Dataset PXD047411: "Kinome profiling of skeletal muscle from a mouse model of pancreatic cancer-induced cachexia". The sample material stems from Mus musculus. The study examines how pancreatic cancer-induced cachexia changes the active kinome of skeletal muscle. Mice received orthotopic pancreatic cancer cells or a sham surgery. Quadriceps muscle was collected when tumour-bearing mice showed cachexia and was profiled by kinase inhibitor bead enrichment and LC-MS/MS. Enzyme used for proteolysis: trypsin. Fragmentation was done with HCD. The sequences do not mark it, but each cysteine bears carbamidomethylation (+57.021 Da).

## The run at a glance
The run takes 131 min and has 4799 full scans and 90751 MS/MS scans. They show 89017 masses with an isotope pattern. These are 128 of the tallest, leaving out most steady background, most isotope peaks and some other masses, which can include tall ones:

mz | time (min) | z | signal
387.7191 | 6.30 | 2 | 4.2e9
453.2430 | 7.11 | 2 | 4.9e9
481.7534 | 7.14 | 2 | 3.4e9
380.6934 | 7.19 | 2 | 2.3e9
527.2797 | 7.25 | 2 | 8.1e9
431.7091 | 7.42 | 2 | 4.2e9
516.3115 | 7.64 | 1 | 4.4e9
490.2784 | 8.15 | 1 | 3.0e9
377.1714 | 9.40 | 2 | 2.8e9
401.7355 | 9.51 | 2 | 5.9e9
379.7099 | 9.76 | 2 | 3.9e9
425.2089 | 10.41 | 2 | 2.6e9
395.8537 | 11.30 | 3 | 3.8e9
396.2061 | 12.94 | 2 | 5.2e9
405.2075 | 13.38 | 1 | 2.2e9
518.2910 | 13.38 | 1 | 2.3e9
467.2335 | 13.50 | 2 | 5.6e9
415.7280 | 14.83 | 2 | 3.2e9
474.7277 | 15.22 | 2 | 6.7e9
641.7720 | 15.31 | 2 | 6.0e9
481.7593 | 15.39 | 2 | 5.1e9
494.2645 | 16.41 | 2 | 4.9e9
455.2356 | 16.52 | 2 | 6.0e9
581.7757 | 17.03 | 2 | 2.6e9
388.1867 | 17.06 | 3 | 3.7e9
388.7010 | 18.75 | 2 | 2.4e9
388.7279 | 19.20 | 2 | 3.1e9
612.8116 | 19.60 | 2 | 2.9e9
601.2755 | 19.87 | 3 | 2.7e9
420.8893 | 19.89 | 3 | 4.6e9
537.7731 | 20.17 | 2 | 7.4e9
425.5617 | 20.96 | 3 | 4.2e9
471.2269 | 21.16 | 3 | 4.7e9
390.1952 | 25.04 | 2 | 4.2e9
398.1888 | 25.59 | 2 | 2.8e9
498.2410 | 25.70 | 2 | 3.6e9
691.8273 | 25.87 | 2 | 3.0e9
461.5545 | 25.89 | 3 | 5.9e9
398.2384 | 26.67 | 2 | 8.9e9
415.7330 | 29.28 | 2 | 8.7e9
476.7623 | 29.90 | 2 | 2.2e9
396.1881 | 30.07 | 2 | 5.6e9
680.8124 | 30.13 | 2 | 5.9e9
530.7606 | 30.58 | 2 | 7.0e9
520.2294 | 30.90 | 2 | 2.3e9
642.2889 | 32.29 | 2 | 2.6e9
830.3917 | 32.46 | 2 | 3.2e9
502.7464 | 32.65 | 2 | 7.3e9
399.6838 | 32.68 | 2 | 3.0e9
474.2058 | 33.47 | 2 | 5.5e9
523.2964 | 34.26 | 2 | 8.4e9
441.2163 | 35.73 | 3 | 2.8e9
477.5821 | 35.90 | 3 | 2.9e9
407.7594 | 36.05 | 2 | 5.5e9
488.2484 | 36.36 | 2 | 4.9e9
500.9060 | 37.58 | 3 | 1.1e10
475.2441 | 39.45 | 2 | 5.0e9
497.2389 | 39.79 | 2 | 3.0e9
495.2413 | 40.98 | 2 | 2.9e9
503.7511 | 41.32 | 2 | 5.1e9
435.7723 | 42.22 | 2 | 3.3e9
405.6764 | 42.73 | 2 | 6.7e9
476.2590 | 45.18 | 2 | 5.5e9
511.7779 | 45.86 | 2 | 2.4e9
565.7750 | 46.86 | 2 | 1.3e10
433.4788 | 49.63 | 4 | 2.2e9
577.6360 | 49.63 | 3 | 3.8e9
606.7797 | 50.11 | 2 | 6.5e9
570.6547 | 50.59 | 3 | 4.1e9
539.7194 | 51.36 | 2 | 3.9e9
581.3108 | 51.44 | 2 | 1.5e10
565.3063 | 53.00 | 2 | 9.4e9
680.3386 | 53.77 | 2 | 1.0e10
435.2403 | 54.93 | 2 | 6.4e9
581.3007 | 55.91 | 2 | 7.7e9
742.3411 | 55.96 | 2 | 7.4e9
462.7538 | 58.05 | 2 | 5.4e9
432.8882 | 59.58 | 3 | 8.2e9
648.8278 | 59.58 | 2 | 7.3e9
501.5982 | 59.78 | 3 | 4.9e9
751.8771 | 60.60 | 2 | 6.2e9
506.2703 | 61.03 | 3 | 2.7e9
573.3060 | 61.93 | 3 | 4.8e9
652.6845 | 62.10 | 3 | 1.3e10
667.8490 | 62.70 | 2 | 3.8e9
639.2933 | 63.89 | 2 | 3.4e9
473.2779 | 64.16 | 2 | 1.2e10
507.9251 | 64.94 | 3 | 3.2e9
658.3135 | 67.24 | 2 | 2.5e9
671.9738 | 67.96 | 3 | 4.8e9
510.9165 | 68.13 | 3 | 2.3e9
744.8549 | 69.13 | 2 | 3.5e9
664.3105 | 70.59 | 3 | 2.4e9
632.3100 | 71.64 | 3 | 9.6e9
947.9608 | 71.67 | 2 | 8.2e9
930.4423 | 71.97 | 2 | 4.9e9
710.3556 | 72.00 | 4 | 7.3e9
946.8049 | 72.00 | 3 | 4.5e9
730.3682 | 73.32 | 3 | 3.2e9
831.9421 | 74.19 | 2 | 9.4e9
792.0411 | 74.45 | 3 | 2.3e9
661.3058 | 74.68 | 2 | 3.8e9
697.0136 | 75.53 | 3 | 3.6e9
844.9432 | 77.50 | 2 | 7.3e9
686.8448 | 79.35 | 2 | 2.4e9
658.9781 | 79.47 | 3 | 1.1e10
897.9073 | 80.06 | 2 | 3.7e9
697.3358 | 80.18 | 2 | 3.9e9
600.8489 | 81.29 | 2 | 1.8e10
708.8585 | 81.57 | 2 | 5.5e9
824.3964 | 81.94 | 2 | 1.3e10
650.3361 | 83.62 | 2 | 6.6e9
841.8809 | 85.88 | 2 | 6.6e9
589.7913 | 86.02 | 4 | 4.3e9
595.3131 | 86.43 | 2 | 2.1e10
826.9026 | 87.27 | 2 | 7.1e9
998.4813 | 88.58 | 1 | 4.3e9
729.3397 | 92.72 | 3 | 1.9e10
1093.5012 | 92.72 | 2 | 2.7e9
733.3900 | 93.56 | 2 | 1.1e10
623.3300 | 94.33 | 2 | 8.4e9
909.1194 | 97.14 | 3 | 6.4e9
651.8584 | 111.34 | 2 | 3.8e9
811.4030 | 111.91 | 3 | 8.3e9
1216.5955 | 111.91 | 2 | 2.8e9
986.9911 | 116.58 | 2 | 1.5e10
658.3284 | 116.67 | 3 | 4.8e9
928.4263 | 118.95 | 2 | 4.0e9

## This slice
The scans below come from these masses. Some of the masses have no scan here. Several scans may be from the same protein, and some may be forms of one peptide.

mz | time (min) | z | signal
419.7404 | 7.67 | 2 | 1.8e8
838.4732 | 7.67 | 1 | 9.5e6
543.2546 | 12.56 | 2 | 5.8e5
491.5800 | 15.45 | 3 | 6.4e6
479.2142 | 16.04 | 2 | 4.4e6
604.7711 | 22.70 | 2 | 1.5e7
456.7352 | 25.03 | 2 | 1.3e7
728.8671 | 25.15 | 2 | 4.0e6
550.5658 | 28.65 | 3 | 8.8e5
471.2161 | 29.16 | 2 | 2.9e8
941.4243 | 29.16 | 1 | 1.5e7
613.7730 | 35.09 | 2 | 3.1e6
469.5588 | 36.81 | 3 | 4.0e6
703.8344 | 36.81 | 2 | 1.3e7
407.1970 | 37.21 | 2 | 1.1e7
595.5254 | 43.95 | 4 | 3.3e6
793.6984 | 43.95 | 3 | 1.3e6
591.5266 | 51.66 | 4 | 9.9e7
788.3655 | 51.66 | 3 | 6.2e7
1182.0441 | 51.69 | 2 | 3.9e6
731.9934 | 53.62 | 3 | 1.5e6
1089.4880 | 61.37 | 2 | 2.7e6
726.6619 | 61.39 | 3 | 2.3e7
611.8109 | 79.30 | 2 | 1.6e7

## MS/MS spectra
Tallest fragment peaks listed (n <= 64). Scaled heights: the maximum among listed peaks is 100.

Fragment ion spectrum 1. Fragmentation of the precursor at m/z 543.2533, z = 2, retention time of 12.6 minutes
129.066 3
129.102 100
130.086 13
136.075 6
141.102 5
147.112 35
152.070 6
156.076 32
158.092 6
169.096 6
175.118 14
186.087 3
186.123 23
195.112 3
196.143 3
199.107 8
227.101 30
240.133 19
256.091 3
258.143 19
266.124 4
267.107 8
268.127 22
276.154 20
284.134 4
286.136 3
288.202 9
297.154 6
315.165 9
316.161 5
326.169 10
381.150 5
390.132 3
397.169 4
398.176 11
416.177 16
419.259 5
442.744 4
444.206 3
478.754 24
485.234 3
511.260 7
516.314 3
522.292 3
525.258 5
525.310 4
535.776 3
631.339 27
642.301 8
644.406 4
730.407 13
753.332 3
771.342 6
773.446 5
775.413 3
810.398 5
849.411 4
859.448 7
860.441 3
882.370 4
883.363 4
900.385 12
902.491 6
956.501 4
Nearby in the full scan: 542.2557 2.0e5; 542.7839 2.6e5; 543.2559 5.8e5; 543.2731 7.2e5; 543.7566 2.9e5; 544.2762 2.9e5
Matched peaks:
- y1 +H, 156.076
- y2 +Q, 284.134
- y3 +N, 398.176
- y4 +L, 511.260
- y5 +M, 642.301
- y6 +E, 771.342
- y7 +E, 900.385
- b2 +GK, 186.123
- b3 +E, 315.165
- b4 +E, 444.206
- y2-H2O, 266.124
- y2-NH3, 267.107
- y3-NH3, 381.150
- y6-H2O, 753.332
- y7-H2O, 882.370
- y7-NH3, 883.363
- b2-NH3, 169.096
- b3-H2O, 297.154
- int EEM, 390.132
First choice: GKEEMLNQH
Estimated probability: 0.99

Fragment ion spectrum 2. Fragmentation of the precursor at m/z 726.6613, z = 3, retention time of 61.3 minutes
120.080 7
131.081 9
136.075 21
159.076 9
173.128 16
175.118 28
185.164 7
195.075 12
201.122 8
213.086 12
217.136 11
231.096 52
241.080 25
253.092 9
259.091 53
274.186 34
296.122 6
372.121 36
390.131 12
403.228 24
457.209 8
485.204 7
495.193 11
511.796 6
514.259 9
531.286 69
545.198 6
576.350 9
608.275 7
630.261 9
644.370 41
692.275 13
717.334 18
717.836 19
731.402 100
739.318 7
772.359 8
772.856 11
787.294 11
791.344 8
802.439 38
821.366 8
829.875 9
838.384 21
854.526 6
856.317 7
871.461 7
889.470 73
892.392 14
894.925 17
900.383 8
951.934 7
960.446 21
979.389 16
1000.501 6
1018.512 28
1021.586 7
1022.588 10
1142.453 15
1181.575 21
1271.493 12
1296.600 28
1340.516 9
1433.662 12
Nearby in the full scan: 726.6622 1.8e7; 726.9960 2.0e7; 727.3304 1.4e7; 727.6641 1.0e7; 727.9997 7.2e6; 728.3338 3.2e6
Matched peaks:
- y1 +R, 175.118
- y2 +V, 274.186
- y3 +E, 403.228
- y4 +Q, 531.286
- y5 +L, 644.370
- y6 +S, 731.402
- y7 +A, 802.439
- y8 +S, 889.470
- y9 +E, 1018.512
- y10 +Y, 1181.575
- y11 +D, 1296.600
- y12 +H, 1433.662
- y12^2, 717.334
- y14^2 +NQ, 838.384
- y15^2 +L, 894.925
- y16^2 +M, 960.446
- b2 +EE, 259.091
- b3 +M, 390.131
- y4-NH3, 514.259
- y8-H2O, 871.461
- y9-H2O, 1000.501
- y13-H2O^2, 772.359
- y13-NH3^2, 772.856
- y14-NH3^2, 829.875
- y16-NH3^2, 951.934
- b2-H2O, 241.080
- b3-H2O, 372.121
- b4-H2O, 485.204
- b8-H2O, 979.389
- b9-H2O, 1142.453
- b10-H2O, 1271.493
- a2, 231.096
- int SA-CO, 131.081
- int SA, 159.076
- int SL-CO, 173.128
- int SL, 201.122
- int HD, 253.092
- int NQHD, 495.193
- int HDYE, 545.198
- immonium Y, 136.075
- y12^2 iso1, 717.836
First choice: EEMLNQHDYESASLQEVR
Estimated probability: 0.99

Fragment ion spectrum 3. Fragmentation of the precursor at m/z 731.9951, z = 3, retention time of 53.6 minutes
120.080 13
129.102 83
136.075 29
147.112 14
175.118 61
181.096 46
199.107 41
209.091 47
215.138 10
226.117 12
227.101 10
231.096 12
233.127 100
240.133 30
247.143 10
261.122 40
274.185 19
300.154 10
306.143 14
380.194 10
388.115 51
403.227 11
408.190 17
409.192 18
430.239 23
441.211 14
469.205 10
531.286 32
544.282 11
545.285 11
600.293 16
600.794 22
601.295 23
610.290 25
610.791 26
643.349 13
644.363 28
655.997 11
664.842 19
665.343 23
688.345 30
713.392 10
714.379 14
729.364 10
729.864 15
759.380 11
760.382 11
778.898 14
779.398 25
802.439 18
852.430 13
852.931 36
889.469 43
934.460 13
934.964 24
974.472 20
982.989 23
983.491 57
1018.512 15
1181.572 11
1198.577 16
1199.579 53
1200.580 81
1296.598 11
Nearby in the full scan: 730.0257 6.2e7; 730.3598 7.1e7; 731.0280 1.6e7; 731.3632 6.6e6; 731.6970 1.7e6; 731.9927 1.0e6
Relative to scan 2, the neutral mass is about 16.00 Da heavier. Recurring here: scan 2's y3, y4, y5, y7, y8, y9, y10 and y11.
Matched peaks:
- y1 +R, 175.118
- y2 +V, 274.185
- y3 +E, 403.227
- y4 +Q, 531.286
- y5 +L, 644.363
- y7 +AS, 802.439
- y8 +S, 889.469
- y9 +E, 1018.512
- y10 +Y, 1181.572
- y11 +D, 1296.598
- y6-H2O, 713.392
- y6-NH3, 714.379
- b3-H2O, 388.115
- a2, 231.096
- immonium Y, 136.075
First choice: EEM[Oxidation]LNQHDYESASLQEVR
Estimated probability: 0.99

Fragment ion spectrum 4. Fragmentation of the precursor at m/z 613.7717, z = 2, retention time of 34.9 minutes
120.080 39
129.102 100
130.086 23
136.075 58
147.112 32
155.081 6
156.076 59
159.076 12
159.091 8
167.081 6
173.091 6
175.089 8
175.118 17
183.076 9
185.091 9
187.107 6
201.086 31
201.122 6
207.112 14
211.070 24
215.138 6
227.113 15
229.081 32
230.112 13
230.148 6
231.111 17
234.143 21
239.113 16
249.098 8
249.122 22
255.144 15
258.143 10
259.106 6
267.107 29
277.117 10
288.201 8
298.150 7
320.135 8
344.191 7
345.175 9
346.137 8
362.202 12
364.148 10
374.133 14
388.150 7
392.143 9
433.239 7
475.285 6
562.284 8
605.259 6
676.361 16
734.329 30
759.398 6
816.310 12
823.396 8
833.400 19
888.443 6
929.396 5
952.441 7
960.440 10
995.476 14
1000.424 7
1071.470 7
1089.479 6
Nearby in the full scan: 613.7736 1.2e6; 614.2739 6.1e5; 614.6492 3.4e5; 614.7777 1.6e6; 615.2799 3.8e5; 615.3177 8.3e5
Matched peaks:
- y1 +H, 156.076
- y2 +A, 227.113
- y3 +A, 298.150
- y9, 960.440
- y10 +E, 1089.479
- b2 +HE, 267.107
- b7, 816.310
- b8 +L, 929.396
- b9 +A, 1000.424
- b10 +A, 1071.470
- b2-H2O, 249.098
- b3-H2O, 320.135
- a2, 239.113
- p-NH3^2, 605.259
- int FES-H2O, 346.137
- int FES, 364.148
- immonium F, 120.080
First choice: HEAFESDLAAH
Estimated probability: 0.99

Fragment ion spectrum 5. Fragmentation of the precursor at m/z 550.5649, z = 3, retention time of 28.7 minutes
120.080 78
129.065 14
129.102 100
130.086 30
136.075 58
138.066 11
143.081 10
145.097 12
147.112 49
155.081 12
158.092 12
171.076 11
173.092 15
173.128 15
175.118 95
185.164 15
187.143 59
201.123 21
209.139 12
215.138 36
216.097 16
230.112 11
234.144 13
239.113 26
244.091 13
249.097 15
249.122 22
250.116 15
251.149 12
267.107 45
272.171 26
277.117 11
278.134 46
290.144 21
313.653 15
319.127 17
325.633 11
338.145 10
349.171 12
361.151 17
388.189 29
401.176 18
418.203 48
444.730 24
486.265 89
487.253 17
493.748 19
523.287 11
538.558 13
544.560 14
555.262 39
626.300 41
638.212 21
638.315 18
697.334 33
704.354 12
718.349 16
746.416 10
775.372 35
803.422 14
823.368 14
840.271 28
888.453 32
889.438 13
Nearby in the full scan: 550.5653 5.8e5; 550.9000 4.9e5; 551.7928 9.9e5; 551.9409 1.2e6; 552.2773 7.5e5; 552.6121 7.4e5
Matched peaks:
- y1 +R, 175.118
- y2 +D, 290.144
- y3 +Q, 418.203
- y4 +H, 555.262
- y4^2, 278.134
- y5 +A, 626.300
- y5^2, 313.653
- y6 +A, 697.334
- y6^2, 349.171
- b2 +HE, 267.107
- b3 +A, 338.145
- b7, 840.271
- y1-NH3, 158.092
- y3-NH3, 401.176
- b2-H2O, 249.097
- a2, 239.113
- p-H2O^3, 544.560
- immonium F, 120.080
First choice: HEAFESDLAAHQDR, carrying an aluminium ion in place of three protons (+23.958 Da) at an undetermined site
Estimated probability: 0.90

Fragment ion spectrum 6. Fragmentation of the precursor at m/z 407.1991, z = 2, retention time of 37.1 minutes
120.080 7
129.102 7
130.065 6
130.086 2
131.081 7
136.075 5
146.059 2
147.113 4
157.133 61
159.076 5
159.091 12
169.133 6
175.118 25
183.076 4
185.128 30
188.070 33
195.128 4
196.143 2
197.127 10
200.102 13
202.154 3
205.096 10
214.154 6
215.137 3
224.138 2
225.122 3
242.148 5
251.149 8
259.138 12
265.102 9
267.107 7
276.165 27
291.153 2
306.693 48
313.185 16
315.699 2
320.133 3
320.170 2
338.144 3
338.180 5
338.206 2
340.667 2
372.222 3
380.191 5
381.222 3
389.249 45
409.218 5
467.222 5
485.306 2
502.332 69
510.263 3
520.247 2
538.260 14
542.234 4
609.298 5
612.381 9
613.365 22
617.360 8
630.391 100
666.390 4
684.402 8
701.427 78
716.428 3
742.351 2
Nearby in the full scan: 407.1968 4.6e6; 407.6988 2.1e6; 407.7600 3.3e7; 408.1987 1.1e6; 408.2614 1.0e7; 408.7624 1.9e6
Matched peaks:
- y1 +W, 205.096
- y4 +HEA, 542.234
- y6 +SL, 742.351
- b2 +AS, 159.076
- b4 +LH, 409.218
- b5 +E, 538.260
- b6 +A, 609.298
- b5-H2O, 520.247
- a2, 131.081
- a4, 381.222
- a5, 510.263
- immonium W, 159.091
First choice: ASLHEAW
Estimated probability: 0.45
Alternative assignments: ASIHEAW, 0.45
The sequence fits with Ile and with Leu.

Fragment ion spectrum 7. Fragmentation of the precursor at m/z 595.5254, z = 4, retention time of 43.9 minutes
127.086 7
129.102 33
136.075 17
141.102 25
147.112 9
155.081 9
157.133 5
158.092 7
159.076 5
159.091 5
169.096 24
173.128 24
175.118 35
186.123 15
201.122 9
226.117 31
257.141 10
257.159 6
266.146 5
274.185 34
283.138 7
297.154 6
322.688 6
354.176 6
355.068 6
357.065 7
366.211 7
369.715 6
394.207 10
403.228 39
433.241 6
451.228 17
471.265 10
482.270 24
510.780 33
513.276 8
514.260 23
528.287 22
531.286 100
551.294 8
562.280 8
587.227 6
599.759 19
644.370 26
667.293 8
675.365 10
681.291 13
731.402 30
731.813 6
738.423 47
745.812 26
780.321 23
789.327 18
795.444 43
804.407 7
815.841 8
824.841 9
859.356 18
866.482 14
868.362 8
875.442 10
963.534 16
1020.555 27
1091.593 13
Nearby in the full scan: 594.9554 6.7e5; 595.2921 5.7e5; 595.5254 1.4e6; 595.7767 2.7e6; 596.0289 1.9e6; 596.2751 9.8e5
Against scan 3, the neutral mass is about 185.11 Da heavier. Shared peaks include that scan's y1, y2, y3, y4 and y5.
Matched peaks:
- y1 +R, 175.118
- y2 +V, 274.185
- y3 +E, 403.228
- y4 +Q, 531.286
- y4^2, 266.146
- y5 +L, 644.370
- y5^2, 322.688
- y6 +S, 731.402
- b2 +GK, 186.123
- b10^2, 599.759
- b11^2 +Y, 681.291
- b12^2 +E, 745.812
- b13^2 +S, 789.327
- b14^2 +A, 824.841
- b15^2 +S, 868.362
- y1-NH3, 158.092
- y2-NH3, 257.159
- y4-H2O, 513.276
- y4-NH3, 514.260
- y4-H2O^2, 257.141
- b2-NH3, 169.096
- b3-H2O, 297.154
- b13-H2O^2, 780.321
- b14-H2O^2, 815.841
- b15-H2O^2, 859.356
- int SA, 159.076
- int SL-CO, 173.128
- int SL, 201.122
- immonium Y, 136.075
First choice: GKEEM[Oxidation]LNQHDYESASLQEVR
Estimated probability: 0.99

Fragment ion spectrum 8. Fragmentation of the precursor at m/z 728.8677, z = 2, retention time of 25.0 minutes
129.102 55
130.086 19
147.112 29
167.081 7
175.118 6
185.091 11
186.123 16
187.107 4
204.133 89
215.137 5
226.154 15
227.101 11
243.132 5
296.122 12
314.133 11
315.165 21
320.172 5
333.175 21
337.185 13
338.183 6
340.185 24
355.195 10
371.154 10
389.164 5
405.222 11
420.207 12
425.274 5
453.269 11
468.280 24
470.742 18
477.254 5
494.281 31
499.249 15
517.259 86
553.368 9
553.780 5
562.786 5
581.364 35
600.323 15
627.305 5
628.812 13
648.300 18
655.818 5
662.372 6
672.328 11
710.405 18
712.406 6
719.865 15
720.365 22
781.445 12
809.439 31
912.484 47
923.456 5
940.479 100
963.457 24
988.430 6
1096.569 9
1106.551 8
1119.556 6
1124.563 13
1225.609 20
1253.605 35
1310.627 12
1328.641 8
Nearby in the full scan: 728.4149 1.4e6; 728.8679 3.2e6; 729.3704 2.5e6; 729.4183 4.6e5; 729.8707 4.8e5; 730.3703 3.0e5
Matched peaks:
- y1 +K, 147.112
- y2 +G, 204.133
- y3 +E, 333.175
- y4 +S, 420.207
- y5 +P, 517.259
- y6 +M, 648.300
- y9 +PAF, 963.457
- y10 +R, 1119.556
- y11^2 +H, 628.812
- y12^2 +S, 672.328
- b3 +LSH, 338.183
- b4 +R, 494.281
- b6 +PA, 662.372
- b7 +F, 809.439
- b7^2, 405.222
- b8 +M, 940.479
- b8^2, 470.742
- b10 +PS, 1124.563
- b10^2, 562.786
- b11 +E, 1253.605
- b11^2, 627.305
- b12 +G, 1310.627
- b12^2, 655.818
- y1-H2O, 129.102
- y1-NH3, 130.086
- y2-H2O, 186.123
- y2-NH3, 187.107
- y3-H2O, 315.165
- y5-H2O, 499.249
- b3-H2O, 320.172
- b4-NH3, 477.254
- b8-NH3, 923.456
- b10-H2O, 1106.551
- b10-H2O^2, 553.780
- a7, 781.445
- a8, 912.484
- a10, 1096.569
- a11, 1225.609
- p-H2O^2, 719.865
- int PS-H2O, 167.081
- int PS, 185.091
- int PSE-H2O, 296.122
- int PSE, 314.133
- int PSEG, 371.154
- p-H2O^2 iso1, 720.365
First choice: LSHRPAFMPSEGK
Estimated probability: 0.99

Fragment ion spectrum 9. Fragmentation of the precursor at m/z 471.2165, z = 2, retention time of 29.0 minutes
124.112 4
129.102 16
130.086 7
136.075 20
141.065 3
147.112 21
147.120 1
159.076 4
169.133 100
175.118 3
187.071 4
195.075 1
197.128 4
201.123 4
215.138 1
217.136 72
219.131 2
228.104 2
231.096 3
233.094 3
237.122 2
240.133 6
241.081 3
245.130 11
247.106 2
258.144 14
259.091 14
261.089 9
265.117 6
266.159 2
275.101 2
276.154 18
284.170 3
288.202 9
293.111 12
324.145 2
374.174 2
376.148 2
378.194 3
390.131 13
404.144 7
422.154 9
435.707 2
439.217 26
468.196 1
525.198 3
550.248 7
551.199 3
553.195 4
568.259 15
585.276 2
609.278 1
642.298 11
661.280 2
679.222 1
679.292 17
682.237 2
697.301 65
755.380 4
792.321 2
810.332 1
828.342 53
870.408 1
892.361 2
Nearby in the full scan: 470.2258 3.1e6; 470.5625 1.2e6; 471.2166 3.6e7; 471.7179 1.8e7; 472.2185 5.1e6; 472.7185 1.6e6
Matched peaks:
- y1 +K, 147.112
- y2 +E, 276.154
- y3 +Y, 439.217
- y4 +E, 568.259
- y5 +E, 697.301
- y6 +M, 828.342
- b2 +LM, 245.130
- b3 +E, 374.174
- y1-H2O, 129.102
- y1-NH3, 130.086
- y2-H2O, 258.144
- y4-H2O, 550.248
- y5-H2O, 679.292
- y6-H2O, 810.332
- a2, 217.136
- int EE-CO, 231.096
- int ME-CO, 233.094
- int EE-H2O, 241.081
- int EE, 259.091
- int ME, 261.089
- int EY-CO, 265.117
- int EY-H2O, 275.101
- int EY, 293.111
- int MEE, 390.131
- int EEY-H2O, 404.144
- int EEY, 422.154
- int EEYE, 551.199
- int MEEY, 553.195
- immonium Y, 136.075
First choice: LMEEYEK
Estimated probability: 0.99

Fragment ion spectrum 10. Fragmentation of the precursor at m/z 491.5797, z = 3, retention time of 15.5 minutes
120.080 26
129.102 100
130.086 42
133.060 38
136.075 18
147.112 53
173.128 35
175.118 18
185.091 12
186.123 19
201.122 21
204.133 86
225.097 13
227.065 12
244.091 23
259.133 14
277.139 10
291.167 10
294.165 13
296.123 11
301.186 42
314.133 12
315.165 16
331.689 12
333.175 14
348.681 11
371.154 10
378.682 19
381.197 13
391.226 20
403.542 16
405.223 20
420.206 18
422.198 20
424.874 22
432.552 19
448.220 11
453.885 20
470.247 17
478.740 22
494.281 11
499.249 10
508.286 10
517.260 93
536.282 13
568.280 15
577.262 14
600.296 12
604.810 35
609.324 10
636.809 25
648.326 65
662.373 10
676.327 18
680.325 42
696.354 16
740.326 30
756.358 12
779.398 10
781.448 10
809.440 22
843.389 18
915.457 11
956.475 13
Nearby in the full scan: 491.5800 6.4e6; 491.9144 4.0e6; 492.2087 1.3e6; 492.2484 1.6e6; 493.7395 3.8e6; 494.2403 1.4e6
Against scan 8, this peptide measures about 16.00 Da heavier. The peaks in common include scan 8's b6, b7, b7^2, y1, y2, y3, y4 and y5. Shifted by that mass, divided by the ion's charge: that scan's b8 to 956.475, b8^2 to 478.740, y11^2 to 636.809, y12^2 to 680.325.
Matched peaks:
- y1 +K, 147.112
- y2 +G, 204.133
- y3 +E, 333.175
- y4 +S, 420.206
- y5 +P, 517.260
- y5^2, 259.133
- y10^2, 568.280
- y11^2 +H, 636.809
- y11^3, 424.874
- y12^2 +S, 680.325
- y12^3, 453.885
- b2 +LS, 201.122
- b4 +HR, 494.281
- b6 +PA, 662.373
- b6^2, 331.689
- b7 +F, 809.440
- b7^2, 405.223
- b8 +M[Oxidation], 956.475
- b8^2, 478.740
- y1-H2O, 129.102
- y1-NH3, 130.086
- y2-H2O, 186.123
- y3-H2O, 315.165
- y5-H2O, 499.249
- y6-CH4SO, 600.296
- y9-CH4SO, 915.457
- y10-CH4SO^2, 536.282
- y11-CH4SO^2, 604.810
- y12-CH4SO^2, 648.326
- a2, 173.128
- a7, 781.448
- p-CH4SO^3, 470.247
- int PS, 185.091
- int SH, 225.097
- int HR, 294.165
- int PSE-H2O, 296.123
- int PSE, 314.133
- int PSEG, 371.154
- int SHR, 381.197
- immonium F, 120.080
First choice: LSHRPAFM[Oxidation]PSEGK
Estimated probability: 0.99

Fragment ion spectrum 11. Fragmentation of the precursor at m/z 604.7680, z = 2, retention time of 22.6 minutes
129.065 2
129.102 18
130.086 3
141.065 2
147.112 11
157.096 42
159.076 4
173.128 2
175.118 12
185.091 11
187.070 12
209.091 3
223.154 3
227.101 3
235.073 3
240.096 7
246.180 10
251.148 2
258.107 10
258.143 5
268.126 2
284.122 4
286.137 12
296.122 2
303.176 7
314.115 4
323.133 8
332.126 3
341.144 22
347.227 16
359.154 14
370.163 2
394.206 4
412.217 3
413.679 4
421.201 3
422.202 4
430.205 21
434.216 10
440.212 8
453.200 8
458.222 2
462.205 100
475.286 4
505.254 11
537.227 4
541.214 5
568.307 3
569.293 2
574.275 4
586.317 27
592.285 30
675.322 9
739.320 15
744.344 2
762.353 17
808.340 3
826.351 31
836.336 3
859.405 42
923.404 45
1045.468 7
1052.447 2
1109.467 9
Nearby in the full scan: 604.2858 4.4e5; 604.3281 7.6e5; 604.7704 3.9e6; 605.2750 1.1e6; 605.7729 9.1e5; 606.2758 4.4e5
Matched peaks:
- y1 +R, 175.118
- y2 +Q, 303.176
- y3 +M, 434.216
- y4 +A, 505.254
- y5 +S, 592.285
- y6 +M[Oxidation], 739.320
- y6^2, 370.163
- y7 +S, 826.351
- y7^2, 413.679
- y8 +P, 923.404
- y8^2, 462.205
- y9 +E, 1052.447
- y10 +G, 1109.467
- b2 +VG, 157.096
- b3 +E, 286.137
- y5-H2O, 574.275
- y6-CH4SO, 675.322
- y7-CH4SO, 762.353
- y7-H2O, 808.340
- y8-CH4SO, 859.405
- y8-CH4SO^2, 430.205
- y8-H2O^2, 453.200
- y10-CH4SO, 1045.468
- b3-H2O, 268.126
- a2, 129.102
- a3, 258.143
- int SA-H2O, 141.065
- int SA, 159.076
- int PS, 185.091
- int GE, 187.070
- int EP-H2O, 209.091
- int EP, 227.101
- int SM[Oxidation], 235.073
- int GEP, 284.122
- int PSM[Oxidation]-H2O, 314.115
- int PSM[Oxidation], 332.126
First choice: VGEPSM[Oxidation]SAMQR
Estimated probability: 0.99

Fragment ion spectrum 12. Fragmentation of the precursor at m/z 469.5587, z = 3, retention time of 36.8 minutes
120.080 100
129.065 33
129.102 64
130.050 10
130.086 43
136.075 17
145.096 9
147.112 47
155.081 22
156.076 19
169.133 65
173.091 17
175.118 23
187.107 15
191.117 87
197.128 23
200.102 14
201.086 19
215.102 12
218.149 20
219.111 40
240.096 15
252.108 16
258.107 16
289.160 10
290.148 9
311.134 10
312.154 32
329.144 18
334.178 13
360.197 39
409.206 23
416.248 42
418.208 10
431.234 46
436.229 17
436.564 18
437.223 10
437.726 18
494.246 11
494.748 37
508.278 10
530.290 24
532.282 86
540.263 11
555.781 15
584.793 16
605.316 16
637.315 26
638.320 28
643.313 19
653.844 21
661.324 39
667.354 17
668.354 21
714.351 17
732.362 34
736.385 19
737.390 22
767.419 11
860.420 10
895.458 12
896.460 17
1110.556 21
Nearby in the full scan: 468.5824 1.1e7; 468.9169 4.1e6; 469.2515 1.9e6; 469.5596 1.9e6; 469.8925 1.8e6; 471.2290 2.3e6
Matched peaks:
- y1 +R, 175.118
- y2 +N, 289.160
- y3 +A, 360.197
- y4 +A, 431.234
- y5 +T, 532.282
- y6 +E, 661.324
- y7 +A, 732.362
- y8 +Q, 860.420
- b2 +AF, 219.111
- b3 +A, 290.148
- b5 +GA, 418.208
- y6-H2O, 643.313
- y7-H2O, 714.351
- a2, 191.117
- int AGA, 200.102
- int GAE-H2O, 240.096
- int GAE, 258.107
- int AEQ-H2O, 311.134
- int AEQ, 329.144
- immonium F, 120.080
First choice: AFAGAEQAETAANR
Estimated probability: 0.99

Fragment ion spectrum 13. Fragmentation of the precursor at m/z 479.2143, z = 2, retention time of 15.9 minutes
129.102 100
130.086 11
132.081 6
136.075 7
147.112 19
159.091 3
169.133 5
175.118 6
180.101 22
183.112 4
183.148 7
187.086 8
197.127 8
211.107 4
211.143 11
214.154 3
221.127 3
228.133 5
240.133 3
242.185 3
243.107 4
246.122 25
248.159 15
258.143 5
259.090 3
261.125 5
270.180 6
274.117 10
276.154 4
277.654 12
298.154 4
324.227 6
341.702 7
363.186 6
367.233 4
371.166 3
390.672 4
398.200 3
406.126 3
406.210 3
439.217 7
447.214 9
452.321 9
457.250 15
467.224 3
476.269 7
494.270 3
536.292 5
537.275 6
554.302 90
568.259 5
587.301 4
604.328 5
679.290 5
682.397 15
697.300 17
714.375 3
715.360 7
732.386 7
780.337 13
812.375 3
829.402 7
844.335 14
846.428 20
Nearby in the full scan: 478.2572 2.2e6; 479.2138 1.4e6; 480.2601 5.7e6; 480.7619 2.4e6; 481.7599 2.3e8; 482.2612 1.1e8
Relative to scan 9, this peptide measures about 16.00 Da heavier. Shared peaks include scan 9's y1, y2, y3, y4 and y5. Shifted by that mass: scan 9's b2 to 261.125, y6 to 844.335.
Matched peaks:
- y1 +K, 147.112
- y2 +E, 276.154
- y3 +Y, 439.217
- y4 +E, 568.259
- y5 +E, 697.300
- y6 +M[Oxidation], 844.335
- b2 +LM[Oxidation], 261.125
- y1-H2O, 129.102
- y1-NH3, 130.086
- y2-H2O, 258.143
- y5-H2O, 679.290
- y6-CH4SO, 780.337
- b2-CH4SO, 197.127
- p-CH4SO^2, 447.214
- immonium Y, 136.075
First choice: LM[Oxidation]EEYEK
Estimated probability: 0.99

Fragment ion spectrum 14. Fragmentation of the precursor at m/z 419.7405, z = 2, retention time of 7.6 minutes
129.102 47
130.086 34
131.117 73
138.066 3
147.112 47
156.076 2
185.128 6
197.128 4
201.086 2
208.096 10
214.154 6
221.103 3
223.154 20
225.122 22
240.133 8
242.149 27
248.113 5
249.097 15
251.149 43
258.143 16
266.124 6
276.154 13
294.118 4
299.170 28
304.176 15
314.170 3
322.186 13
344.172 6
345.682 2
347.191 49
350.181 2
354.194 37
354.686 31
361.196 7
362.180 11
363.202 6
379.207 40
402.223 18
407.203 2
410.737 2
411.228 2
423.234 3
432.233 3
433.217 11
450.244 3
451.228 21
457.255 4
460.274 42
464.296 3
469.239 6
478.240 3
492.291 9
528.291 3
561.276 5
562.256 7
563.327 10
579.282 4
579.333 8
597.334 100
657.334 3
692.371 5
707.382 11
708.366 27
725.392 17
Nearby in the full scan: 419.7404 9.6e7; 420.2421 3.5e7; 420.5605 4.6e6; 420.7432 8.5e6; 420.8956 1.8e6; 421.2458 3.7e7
Matched peaks:
- y1 +K, 147.112
- y2 +E, 276.154
- y3 +A, 347.191
- y4 +L, 460.274
- y5 +H, 597.334
- y5^2, 299.170
- y6 +Q, 725.392
- y6^2, 363.202
- b2 +LQ, 242.149
- b3 +H, 379.207
- b4 +L, 492.291
- b5 +A, 563.327
- b6 +E, 692.371
- y1-H2O, 129.102
- y1-NH3, 130.086
- y2-H2O, 258.143
- y6-H2O, 707.382
- y6-NH3, 708.366
- y6-H2O^2, 354.194
- y6-NH3^2, 354.686
- b2-NH3, 225.122
- b3-H2O, 361.196
- b3-NH3, 362.180
- a2, 214.154
- a4, 464.296
- p-H2O^2, 410.737
- p-NH3^2, 411.228
- int LA, 185.128
- int AE, 201.086
- int HL-CO, 223.154
- int HL, 251.149
- int QH, 266.124
- int LAE, 314.170
- int HLA, 322.186
- int QHLA, 450.244
- int HLAE, 451.228
First choice: LQHLAEK
Estimated probability: 0.99

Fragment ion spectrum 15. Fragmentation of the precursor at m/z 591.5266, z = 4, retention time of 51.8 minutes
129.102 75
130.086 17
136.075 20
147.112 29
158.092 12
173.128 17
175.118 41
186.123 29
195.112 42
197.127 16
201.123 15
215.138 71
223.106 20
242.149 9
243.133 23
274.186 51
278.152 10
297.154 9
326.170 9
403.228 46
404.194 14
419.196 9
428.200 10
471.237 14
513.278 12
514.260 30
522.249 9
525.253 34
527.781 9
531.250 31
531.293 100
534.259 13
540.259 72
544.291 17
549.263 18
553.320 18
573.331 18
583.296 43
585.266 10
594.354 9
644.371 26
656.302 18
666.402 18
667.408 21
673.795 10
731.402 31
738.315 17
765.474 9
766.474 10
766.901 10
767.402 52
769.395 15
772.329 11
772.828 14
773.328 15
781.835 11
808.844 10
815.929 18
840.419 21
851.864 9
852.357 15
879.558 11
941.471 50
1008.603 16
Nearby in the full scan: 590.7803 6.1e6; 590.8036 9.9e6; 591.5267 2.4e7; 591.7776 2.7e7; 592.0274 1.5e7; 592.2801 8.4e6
Against scan 7, this peptide measures about 16.00 Da lighter. Recurring here: that scan's b2, y1, y2, y3, y5 and y6.
Matched peaks:
- y1 +R, 175.118
- y2 +V, 274.186
- y3 +E, 403.228
- y5 +LQ, 644.371
- y6 +S, 731.402
- b2 +GK, 186.123
- y1-NH3, 158.092
- y4-H2O, 513.278
- y4-NH3, 514.260
- b3-H2O, 297.154
- b13-H2O^2, 772.329
- immonium Y, 136.075
- b13-H2O^2 iso1, 772.828
- b13-H2O^2 iso2, 773.328
First choice: GKEEMLNQHDYESASLQEVR
Estimated probability: 0.90

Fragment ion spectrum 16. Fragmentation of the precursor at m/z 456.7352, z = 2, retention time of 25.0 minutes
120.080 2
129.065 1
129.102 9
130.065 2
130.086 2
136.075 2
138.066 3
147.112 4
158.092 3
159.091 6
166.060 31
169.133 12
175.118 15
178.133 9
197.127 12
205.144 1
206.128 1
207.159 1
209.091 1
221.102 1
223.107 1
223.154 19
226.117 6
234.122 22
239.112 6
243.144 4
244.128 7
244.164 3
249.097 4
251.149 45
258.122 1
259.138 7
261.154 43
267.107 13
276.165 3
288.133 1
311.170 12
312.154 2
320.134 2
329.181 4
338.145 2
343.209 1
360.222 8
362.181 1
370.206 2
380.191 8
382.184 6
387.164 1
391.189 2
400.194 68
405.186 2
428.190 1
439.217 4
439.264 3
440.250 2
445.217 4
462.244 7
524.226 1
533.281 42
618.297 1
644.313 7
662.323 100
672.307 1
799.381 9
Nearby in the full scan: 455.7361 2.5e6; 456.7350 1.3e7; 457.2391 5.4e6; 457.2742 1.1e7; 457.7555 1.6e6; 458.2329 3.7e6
Matched peaks:
- y1 +R, 175.118
- y2 +T, 276.165
- y3 +W, 462.244
- y4 +A, 533.281
- y5 +E, 662.323
- y6 +H, 799.381
- y6^2, 400.194
- b2 +LH, 251.149
- b3 +E, 380.191
- b4^2 +A, 226.117
- y1-NH3, 158.092
- y2-NH3, 259.138
- y3-NH3, 445.217
- y5-H2O, 644.313
- y6-H2O^2, 391.189
- b3-H2O, 362.181
- a2, 223.154
- int HE-CO, 239.112
- int HE-H2O, 249.097
- int AW, 258.122
- int HE, 267.107
- int WT, 288.133
- int HEA-H2O, 320.134
- int HEA, 338.145
- int EAW, 387.164
- int HEAW, 524.226
- immonium W, 159.091
First choice: LHEAWTR
Estimated probability: 0.99

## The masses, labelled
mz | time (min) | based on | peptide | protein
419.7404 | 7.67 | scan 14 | LQHLAEK | Actn3
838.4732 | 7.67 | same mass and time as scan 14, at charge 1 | LQHLAEK | Actn3
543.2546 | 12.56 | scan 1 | GKEEMLNQH | Actn3
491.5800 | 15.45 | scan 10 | LSHRPAFM[Oxidation]PSEGK | Actn3
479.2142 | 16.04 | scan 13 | LM[Oxidation]EEYEK | Actn3
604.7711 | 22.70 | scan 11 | VGEPSM[Oxidation]SAMQR | Actn3
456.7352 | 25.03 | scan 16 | LHEAWTR | Actn3
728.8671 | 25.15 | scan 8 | LSHRPAFMPSEGK | Actn3
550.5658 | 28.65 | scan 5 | HEAFESDLAAHQDR + an aluminium ion in place of three protons (+23.958 Da) (site open) | Actn3 (or a close relative)
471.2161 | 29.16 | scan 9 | LMEEYEK | Actn3
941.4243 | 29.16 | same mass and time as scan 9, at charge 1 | LMEEYEK | Actn3
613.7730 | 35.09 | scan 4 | HEAFESDLAAH | Actn3 (or a close relative)
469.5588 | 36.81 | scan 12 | AFAGAEQAETAANR | Actn3 (or a close relative)
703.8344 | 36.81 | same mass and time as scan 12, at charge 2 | AFAGAEQAETAANR | Actn3 (or a close relative)
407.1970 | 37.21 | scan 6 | ASLHEAW (I or L uncertain) | Actn3 (or a close relative)
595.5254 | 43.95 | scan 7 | GKEEM[Oxidation]LNQHDYESASLQEVR | Actn3
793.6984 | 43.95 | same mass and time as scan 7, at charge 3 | GKEEM[Oxidation]LNQHDYESASLQEVR | Actn3
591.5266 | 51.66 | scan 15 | GKEEMLNQHDYESASLQEVR | Actn3
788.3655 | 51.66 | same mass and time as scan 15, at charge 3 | GKEEMLNQHDYESASLQEVR | Actn3
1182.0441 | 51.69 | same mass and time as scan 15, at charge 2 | GKEEMLNQHDYESASLQEVR | Actn3
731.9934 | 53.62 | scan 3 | EEM[Oxidation]LNQHDYESASLQEVR | Actn3
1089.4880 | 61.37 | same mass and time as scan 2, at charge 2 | EEMLNQHDYESASLQEVR | Actn3
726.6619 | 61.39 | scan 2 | EEMLNQHDYESASLQEVR | Actn3
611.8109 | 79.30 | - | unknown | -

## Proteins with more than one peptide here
- Scans 1, 2, 3, 4, 5, 6, 7, 8, 9, 10, 11, 12, 13, 14, 15 and 16: 12 peptides of Alpha-actinin-3 (Actn3, O88990). These scans cover residues 261-274, 288-294, 314-324, 360-372, 405-411, 416-444 and 450-463 of its 900 residues. 4 of the peptides could also come from a close relative.